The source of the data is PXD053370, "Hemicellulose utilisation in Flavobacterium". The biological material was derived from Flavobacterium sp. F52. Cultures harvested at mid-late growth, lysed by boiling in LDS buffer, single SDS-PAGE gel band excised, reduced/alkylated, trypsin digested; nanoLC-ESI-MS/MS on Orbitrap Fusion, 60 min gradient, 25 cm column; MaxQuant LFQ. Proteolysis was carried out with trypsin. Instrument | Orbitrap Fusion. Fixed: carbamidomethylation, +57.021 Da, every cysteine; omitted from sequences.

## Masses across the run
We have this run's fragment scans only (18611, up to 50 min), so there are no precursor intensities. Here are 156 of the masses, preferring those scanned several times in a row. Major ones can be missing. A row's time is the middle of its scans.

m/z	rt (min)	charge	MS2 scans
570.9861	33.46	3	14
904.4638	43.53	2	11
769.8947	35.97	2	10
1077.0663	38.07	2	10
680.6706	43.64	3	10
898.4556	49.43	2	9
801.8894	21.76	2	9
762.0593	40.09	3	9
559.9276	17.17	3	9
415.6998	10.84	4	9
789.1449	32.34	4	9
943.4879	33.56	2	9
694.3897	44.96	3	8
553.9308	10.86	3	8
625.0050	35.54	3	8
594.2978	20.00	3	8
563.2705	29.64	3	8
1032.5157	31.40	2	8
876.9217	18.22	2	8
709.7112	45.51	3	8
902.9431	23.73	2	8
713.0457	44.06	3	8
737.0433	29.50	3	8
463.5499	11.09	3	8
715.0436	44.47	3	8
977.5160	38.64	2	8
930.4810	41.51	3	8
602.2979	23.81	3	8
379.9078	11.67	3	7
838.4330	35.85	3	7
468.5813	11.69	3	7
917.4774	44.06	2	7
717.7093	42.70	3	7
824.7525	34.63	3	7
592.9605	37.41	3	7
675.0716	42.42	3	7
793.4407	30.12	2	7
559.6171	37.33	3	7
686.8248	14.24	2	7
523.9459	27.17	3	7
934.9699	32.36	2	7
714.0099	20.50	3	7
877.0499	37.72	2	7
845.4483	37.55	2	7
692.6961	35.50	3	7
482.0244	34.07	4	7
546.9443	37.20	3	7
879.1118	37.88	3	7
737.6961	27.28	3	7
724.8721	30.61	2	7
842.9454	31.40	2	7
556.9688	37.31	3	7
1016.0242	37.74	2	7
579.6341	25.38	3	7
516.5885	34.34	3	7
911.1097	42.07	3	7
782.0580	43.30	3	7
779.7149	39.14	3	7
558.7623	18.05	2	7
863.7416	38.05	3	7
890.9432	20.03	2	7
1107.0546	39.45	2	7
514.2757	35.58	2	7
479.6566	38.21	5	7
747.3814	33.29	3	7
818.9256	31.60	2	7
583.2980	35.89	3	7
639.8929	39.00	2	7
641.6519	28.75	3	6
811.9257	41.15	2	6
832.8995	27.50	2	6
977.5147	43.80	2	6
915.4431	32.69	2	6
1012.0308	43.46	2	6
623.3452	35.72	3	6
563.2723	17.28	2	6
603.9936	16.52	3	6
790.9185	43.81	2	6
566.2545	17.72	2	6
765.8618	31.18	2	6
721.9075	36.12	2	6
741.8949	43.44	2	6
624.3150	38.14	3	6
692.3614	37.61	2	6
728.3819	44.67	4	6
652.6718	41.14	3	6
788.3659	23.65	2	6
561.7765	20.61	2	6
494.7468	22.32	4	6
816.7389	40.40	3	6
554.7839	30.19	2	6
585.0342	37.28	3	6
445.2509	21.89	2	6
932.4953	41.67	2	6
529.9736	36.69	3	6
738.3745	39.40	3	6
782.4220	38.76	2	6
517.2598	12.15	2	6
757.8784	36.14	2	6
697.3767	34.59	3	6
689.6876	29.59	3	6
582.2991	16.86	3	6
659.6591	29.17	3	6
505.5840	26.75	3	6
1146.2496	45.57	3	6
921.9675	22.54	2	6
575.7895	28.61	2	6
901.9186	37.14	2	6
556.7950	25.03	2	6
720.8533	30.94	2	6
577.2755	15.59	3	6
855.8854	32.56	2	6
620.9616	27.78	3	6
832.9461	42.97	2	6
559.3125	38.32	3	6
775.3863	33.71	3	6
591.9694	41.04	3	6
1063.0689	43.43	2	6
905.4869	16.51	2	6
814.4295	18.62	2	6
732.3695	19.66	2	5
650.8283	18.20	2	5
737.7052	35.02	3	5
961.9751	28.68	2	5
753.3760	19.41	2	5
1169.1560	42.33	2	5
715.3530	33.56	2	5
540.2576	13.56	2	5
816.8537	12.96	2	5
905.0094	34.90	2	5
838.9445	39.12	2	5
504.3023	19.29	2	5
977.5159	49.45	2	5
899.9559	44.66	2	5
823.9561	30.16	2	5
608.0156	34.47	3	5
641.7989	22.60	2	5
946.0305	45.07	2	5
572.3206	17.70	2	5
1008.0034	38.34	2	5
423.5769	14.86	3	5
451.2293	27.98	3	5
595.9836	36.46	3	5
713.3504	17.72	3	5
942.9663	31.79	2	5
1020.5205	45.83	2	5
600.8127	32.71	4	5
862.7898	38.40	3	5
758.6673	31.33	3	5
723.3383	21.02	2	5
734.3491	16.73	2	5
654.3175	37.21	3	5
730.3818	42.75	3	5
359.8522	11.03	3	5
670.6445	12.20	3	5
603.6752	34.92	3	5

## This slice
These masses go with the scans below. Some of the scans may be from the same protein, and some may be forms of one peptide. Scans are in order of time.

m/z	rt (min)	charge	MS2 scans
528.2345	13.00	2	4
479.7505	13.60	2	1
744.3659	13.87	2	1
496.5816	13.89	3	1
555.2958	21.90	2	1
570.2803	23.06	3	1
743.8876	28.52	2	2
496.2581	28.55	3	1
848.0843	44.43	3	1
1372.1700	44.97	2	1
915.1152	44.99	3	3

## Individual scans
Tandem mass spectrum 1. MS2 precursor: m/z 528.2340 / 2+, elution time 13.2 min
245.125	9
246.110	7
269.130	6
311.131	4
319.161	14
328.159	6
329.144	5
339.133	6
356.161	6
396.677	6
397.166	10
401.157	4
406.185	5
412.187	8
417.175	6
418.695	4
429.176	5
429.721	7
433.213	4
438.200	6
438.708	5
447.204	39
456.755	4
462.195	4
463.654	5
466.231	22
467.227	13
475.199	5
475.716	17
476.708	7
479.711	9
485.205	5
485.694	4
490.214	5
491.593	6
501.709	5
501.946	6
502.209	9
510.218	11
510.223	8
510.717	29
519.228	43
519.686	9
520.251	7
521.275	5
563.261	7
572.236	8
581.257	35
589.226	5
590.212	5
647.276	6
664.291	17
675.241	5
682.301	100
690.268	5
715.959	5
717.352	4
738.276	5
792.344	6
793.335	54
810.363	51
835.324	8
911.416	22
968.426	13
Likeliest peptide: NGTTTDFDGK (prob. 0.90)
Annotated peaks: {"245.125": "a3", "319.161": "y3", "356.161": "b4-18", "466.231": "y4", "519.228": "precursor-18(2+)", "572.236": "b6-18", "581.257": "y5", "664.291": "y6-18", "682.301": "y6", "835.324": "b8-17"}

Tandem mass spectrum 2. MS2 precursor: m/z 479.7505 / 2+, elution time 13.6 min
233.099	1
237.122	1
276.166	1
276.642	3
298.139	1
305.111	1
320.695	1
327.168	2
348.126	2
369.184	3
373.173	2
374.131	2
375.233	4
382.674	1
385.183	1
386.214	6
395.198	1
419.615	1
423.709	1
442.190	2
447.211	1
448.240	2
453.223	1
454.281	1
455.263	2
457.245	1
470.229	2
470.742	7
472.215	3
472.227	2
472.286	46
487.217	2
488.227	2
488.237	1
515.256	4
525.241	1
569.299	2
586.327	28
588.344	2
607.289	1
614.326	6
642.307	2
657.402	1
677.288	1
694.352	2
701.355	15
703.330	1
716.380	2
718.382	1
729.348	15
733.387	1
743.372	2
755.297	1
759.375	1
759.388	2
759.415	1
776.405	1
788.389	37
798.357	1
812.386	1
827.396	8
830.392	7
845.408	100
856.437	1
Likeliest peptide: IGSDNPVTR (prob. 0.99)
Annotated peaks: {"276.166": "y2", "373.173": "b4", "374.131": "int. GSDN", "375.233": "y3", "454.281": "y4-18", "455.263": "y4-17", "470.742": "precursor-18(2+)", "472.286": "y4", "487.217": "b5", "569.299": "y5-17", "586.327": "y5", "701.355": "y6", "788.389": "y7", "827.396": "y8-18", "845.408": "y8"}

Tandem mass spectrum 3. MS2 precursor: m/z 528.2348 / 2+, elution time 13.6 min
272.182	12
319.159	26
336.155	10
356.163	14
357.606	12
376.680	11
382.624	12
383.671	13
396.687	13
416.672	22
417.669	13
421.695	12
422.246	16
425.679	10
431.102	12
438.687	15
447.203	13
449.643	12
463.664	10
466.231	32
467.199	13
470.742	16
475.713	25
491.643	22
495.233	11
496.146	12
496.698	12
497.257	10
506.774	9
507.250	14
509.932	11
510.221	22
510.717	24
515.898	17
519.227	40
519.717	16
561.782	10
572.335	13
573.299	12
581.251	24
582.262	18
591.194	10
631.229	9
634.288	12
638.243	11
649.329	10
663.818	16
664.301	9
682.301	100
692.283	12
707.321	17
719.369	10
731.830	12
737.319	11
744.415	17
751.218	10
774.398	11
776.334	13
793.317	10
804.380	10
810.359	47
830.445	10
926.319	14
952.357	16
The same precursor as scan 1 and at about the same time. Recurring here: scan 1's y3, y4, y5 and y6.
Likeliest peptide: NGTTTDFDGK (prob. 0.90)
Annotated peaks: {"319.159": "y3", "356.163": "b4-18", "383.671": "y7-17(2+)", "466.231": "y4", "519.227": "precursor-18(2+)", "519.717": "precursor-17(2+)", "581.251": "y5", "664.301": "y6-18", "682.301": "y6", "737.319": "b7"}

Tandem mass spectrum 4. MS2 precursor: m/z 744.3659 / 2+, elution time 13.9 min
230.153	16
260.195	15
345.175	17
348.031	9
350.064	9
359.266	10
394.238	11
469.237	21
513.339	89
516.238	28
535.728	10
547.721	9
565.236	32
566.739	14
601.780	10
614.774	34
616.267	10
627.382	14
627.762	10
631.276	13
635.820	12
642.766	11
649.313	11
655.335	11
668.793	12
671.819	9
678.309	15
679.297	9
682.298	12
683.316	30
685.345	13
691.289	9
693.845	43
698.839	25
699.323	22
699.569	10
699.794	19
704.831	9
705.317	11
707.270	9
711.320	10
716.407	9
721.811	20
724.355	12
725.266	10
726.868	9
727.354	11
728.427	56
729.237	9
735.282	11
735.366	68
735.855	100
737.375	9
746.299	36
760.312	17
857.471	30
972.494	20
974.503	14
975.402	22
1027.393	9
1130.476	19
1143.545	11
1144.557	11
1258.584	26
Likeliest peptide: TKDGNDETNPGVLK (prob. 0.99)
Annotated peaks: {"230.153": "b2", "260.195": "y2", "345.175": "b3", "359.266": "y3", "513.339": "y5", "516.238": "b5", "565.236": "b11(2+)", "614.774": "b12(2+)", "627.382": "y6", "631.276": "b6", "685.345": "y13-17(2+)", "693.845": "y13(2+)", "728.427": "y7", "735.366": "precursor-18(2+)", "735.855": "precursor-17(2+)", "760.312": "b7", "857.471": "y8", "972.494": "y9", "975.402": "b9", "1143.545": "y11", "1144.557": "y11 M+1", "1258.584": "y12"}

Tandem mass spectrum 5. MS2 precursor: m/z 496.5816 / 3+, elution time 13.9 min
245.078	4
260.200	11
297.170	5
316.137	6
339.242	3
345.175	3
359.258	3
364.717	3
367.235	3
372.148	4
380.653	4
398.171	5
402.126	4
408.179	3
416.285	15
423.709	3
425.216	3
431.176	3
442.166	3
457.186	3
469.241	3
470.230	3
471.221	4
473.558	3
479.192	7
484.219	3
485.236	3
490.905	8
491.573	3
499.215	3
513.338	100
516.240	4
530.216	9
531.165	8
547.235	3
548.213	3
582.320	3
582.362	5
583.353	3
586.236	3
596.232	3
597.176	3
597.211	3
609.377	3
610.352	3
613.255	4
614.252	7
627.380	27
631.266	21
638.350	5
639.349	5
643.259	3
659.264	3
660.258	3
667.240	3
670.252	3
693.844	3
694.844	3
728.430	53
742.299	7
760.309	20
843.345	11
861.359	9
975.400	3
Same neutral mass as scan 4, in a different charge state and at about the same time. The peaks in common include scan 4's b5, b6, b7, b9, y5, y6, y7 and y13(2+).
Likeliest peptide: TKDGNDETNPGVLK (prob. 0.99)
Annotated peaks: {"245.078": "int. DE", "316.137": "b6(2+)", "345.175": "b3", "364.717": "y7(2+)", "367.235": "int. PGVL", "372.148": "b7-17(2+)", "402.126": "int. DGND", "416.285": "y4", "490.905": "precursor-17(3+)", "499.215": "b5-17", "513.338": "y5", "516.240": "b5", "610.352": "y6-17", "613.255": "b6-18", "627.380": "y6", "631.266": "b6", "693.844": "y13(2+)", "728.430": "y7", "742.299": "b7-18", "760.309": "b7", "843.345": "b8-18", "861.359": "b8", "975.400": "b9"}

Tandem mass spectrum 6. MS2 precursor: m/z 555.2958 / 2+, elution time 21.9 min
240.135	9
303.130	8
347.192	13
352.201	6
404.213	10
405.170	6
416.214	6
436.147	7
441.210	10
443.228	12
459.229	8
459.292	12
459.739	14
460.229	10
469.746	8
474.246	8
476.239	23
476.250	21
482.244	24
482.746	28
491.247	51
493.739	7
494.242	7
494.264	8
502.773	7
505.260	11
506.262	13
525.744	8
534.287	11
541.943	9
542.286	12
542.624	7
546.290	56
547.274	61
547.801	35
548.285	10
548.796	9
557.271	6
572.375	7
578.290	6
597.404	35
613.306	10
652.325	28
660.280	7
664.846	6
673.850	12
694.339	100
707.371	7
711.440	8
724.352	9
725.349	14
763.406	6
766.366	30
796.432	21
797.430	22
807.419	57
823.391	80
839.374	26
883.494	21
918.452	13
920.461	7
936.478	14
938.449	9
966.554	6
Likeliest peptide: KGETSIFEAK (prob. 0.40)
Annotated peaks: {"347.192": "y3", "416.214": "b4", "476.250": "y4-18", "482.244": "b9(2+)", "482.746": "b9(2+) M+1", "491.247": "y9(2+)", "494.264": "y4", "546.290": "precursor-18(2+)", "763.406": "b7"}
Likely also present: GDIGNFTADAK (2+, m/z 554.77): y4 404.213, y5 505.260, y8 823.391, y9 936.478

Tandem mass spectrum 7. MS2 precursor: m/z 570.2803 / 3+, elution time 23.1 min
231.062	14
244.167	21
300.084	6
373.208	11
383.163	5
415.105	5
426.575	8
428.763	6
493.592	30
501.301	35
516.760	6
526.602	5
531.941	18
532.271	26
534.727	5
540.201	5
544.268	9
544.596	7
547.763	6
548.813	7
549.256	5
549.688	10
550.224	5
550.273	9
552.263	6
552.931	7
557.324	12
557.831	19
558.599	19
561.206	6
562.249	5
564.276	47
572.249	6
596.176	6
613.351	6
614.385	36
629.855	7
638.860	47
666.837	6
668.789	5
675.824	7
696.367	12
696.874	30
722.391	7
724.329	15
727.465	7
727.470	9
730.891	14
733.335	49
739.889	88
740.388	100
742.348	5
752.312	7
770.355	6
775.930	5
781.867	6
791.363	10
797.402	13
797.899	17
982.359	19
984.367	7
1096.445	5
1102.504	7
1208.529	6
Likeliest peptide: DDSDYKEELLKEPK (prob. 0.99)
Annotated peaks: {"231.062": "b2", "244.167": "y2", "300.084": "b3-18", "373.208": "y3", "415.105": "b4-18", "428.763": "y7(2+)", "493.592": "y12(3+)", "501.301": "y4", "531.941": "y13(3+)", "532.271": "y13(3+) M+1", "548.813": "y9-17(2+)", "557.324": "y9(2+)", "564.276": "precursor-18(3+)", "596.176": "b5", "614.385": "y5", "629.855": "y10-18(2+)", "638.860": "y10(2+)", "696.367": "y11(2+)", "724.329": "b12-18(2+)", "727.470": "y6", "730.891": "y12-18(2+)", "733.335": "b12(2+)", "739.889": "y12(2+)", "740.388": "y12(2+) M+1", "781.867": "b13(2+)", "797.402": "y13(2+)", "797.899": "y13(2+) M+1", "982.359": "b8", "1208.529": "b10"}

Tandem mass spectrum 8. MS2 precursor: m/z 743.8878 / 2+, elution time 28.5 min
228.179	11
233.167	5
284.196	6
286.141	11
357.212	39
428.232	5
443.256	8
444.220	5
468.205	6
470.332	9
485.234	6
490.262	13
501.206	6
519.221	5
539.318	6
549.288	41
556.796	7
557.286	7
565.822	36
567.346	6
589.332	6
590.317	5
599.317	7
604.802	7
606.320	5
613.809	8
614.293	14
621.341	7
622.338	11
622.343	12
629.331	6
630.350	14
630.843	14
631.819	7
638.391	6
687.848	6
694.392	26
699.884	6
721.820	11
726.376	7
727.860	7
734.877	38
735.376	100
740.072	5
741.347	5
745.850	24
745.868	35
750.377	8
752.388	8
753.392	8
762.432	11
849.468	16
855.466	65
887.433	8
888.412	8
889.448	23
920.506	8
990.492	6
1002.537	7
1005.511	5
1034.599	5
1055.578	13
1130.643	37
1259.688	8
Likeliest peptide: QDIQIHYVSLDR (prob. 0.99)
Annotated peaks: {"468.205": "b4-17", "485.234": "b4", "490.262": "y4", "556.796": "y9-18(2+)", "557.286": "y9-17(2+)", "589.332": "y5", "590.317": "b10-18(2+)", "599.317": "b10(2+)", "622.343": "y10(2+)", "734.877": "precursor-18(2+)", "735.376": "b6", "752.388": "y6", "889.448": "y7", "1002.537": "y8"}
Likely also present: VKEPIASEYPLIK (2+, m/z 743.93): b3 357.212, y4 470.332, b5 567.346, b6 638.391, y7 849.468, y8 920.506, y10 1130.643, y11 1259.688

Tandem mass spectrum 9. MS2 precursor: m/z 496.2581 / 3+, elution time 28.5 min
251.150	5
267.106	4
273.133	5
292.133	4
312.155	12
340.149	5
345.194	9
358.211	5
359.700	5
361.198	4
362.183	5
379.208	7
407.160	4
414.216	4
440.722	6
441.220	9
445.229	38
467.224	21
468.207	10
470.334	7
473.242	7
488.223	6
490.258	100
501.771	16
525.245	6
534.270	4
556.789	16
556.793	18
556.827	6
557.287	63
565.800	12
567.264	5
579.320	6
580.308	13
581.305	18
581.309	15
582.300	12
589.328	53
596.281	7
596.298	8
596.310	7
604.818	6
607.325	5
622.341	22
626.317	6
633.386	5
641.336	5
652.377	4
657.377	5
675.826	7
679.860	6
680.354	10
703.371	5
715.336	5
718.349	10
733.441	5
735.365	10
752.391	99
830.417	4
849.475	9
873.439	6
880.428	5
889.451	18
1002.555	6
Same neutral mass as scan 8, in a different charge state and at about the same time. Shared peaks include that scan's y4, y5, y6, y7 and y10(2+).
Likeliest peptide: QDIQIHYVSLDR (prob. 0.99)
Annotated peaks: {"251.150": "int. IH", "340.149": "b3-17", "379.208": "int. QIH", "440.722": "b7-18(2+)", "445.229": "y7(2+)", "467.224": "b4-18", "468.207": "b4-17", "490.258": "y4", "501.771": "y8(2+)", "556.793": "y9-18(2+)", "557.287": "y9-17(2+)", "565.800": "y9(2+)", "580.308": "b5-18", "589.328": "y5", "622.341": "y10(2+)", "679.860": "y11(2+)", "718.349": "b6-17", "752.391": "y6", "880.428": "b7-18", "889.451": "y7"}

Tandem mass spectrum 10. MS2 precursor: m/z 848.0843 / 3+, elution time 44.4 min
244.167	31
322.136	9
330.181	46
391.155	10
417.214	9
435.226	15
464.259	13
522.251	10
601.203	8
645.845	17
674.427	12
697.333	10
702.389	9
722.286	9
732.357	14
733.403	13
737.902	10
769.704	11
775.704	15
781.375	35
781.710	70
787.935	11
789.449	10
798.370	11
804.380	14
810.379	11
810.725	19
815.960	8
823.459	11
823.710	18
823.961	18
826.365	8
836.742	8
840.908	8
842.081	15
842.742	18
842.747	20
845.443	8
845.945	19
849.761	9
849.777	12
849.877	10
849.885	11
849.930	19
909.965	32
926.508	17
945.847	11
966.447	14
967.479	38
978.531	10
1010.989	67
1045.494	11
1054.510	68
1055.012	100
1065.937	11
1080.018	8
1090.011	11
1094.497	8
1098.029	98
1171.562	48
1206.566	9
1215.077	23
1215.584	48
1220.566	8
Likeliest peptide: ISFSSSDEDTALSYLHDLGFIPK (prob. 0.99)
Annotated peaks: {"244.167": "y2", "330.181": "b3-18", "417.214": "b4-18", "435.226": "b4", "522.251": "b5", "674.427": "y6", "732.357": "y20(3+)", "781.375": "y21(3+)", "781.710": "y21(3+) M+1", "787.935": "y14(2+)", "789.449": "y7", "842.081": "precursor-18(3+)", "845.443": "y15(2+)", "909.965": "y16(2+)", "926.508": "y8", "967.479": "y17(2+)", "1010.989": "y18(2+)", "1054.510": "y19(2+)", "1055.012": "y19(2+) M+1", "1098.029": "y20(2+)", "1171.562": "y21(2+)", "1206.566": "y22-17(2+)", "1215.077": "y22(2+)", "1215.584": "y22(2+) M+1"}

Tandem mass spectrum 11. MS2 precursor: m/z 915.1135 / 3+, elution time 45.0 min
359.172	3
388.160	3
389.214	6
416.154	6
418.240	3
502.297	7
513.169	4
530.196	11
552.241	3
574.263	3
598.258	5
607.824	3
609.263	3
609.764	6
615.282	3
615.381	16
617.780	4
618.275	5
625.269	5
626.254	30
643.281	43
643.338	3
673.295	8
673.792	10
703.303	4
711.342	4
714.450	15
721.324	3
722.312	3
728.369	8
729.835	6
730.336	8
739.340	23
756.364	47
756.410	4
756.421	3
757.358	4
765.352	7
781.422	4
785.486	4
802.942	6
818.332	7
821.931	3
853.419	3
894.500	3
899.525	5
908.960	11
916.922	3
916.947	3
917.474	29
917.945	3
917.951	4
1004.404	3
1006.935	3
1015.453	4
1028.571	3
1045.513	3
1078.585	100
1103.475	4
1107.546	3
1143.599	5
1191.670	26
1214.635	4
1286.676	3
Likeliest peptide: MNLSQEDWVNQLAADENAVILDVR (prob. 0.99)
Annotated peaks: {"359.172": "b3", "389.214": "y3", "502.297": "y4", "574.263": "b5", "607.824": "y11(2+)", "615.381": "y5", "643.338": "y12(2+)", "703.303": "b6", "714.450": "y6", "785.486": "y7", "818.332": "b7", "899.525": "y8", "1004.404": "b8", "1028.571": "y9", "1103.475": "b9", "1143.599": "y10", "1214.635": "y11"}

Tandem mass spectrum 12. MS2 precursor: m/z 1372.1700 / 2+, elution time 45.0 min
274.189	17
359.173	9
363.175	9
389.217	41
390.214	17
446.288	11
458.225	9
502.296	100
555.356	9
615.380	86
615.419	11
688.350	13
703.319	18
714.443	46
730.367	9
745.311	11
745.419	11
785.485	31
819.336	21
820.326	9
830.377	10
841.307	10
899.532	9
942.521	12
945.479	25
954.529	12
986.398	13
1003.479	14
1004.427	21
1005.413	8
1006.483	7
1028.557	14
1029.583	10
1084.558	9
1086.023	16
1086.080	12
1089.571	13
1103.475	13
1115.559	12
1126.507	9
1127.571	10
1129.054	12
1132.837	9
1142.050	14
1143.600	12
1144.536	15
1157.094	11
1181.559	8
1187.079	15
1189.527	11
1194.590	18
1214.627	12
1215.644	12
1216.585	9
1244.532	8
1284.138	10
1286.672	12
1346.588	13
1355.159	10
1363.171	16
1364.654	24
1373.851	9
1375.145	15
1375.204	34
Same neutral mass as scan 11, in a different charge state and at about the same time. The peaks in common include scan 11's y4, y5, y6, y7, y8, y9, y10 and y11.
Likeliest peptide: MNLSQEDWVNQLAADENAVILDVR (prob. 0.99)
Annotated peaks: {"274.189": "y2", "359.173": "b3", "389.217": "y3", "458.225": "int. LSQE", "502.296": "y4", "615.380": "y5", "703.319": "b6", "714.443": "y6", "785.485": "y7", "899.532": "y8", "986.398": "b8-18", "1004.427": "b8", "1028.557": "y9", "1103.475": "b9", "1143.600": "y10", "1214.627": "y11", "1363.171": "precursor-18(2+)"}

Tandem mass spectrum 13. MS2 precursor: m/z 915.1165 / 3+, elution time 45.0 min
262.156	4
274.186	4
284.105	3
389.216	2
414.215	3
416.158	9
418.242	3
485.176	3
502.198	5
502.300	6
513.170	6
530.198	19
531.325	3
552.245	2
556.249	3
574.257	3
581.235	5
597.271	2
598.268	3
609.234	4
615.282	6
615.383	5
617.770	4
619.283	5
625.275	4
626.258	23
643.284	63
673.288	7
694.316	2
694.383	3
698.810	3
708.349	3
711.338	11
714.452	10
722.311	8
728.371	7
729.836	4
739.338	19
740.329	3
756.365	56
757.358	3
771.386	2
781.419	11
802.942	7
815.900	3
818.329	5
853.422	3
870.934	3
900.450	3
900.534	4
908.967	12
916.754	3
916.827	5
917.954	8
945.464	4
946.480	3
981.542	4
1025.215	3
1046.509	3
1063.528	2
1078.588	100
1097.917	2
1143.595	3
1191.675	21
The same neutral mass as scan 12, at another charge and at about the same time. Recurring here: scan 12's y2, y3, y4, y5, y6 and y10.
Likeliest peptide: MNLSQEDWVNQLAADENAVILDVR (prob. 0.90)
Annotated peaks: {"274.186": "y2", "389.216": "y3", "502.300": "y4", "556.249": "b5-18", "574.257": "b5", "615.383": "y5", "714.452": "y6", "818.329": "b7", "1143.595": "y10"}

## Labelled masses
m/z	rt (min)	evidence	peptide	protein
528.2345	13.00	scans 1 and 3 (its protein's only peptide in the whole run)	NGTTTDFDGK	TonB-dependent receptor, plug (A0A444W4Q5) (rests on one peptide)
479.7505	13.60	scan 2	IGSDNPVTR	1-acyl-sn-glycerol-3-phosphate acyltransferase (A0ABY0L8P9)
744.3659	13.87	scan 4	TKDGNDETNPGVLK	1-acyl-sn-glycerol-3-phosphate acyltransferase (A0ABY0L8P9)
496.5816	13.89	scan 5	TKDGNDETNPGVLK	1-acyl-sn-glycerol-3-phosphate acyltransferase (A0ABY0L8P9)
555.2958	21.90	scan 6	KGETSIFEAK (only a guess)	-
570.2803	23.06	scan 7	DDSDYKEELLKEPK	DoxX (A0AAC9GLN4)
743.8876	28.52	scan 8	QDIQIHYVSLDR	Sulfite reductase (Ferredoxin) (A0A444W3W2)
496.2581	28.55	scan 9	QDIQIHYVSLDR	Sulfite reductase (Ferredoxin) (A0A444W3W2)
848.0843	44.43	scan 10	ISFSSSDEDTALSYLHDLGFIPK	Sulfite reductase (Ferredoxin) (A0A444W3W2)
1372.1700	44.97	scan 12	MNLSQEDWVNQLAADENAVILDVR	-
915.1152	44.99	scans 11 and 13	MNLSQEDWVNQLAADENAVILDVR	-

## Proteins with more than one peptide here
- Scans 2, 4 and 5: 2 peptides of 1-acyl-sn-glycerol-3-phosphate acyltransferase (SAMN02927916_0666, A0ABY0L8P9, Flavobacterium anhuiense). These scans cover residues 185-198 and 349-357 of its 378 residues.
- Scans 8, 9 and 10: 2 peptides of Sulfite reductase (Ferredoxin) (NU08_1104, A0A444W3W2, Flavobacterium anhuiense). These scans cover residues 92-103 and 171-193 of its 696 residues.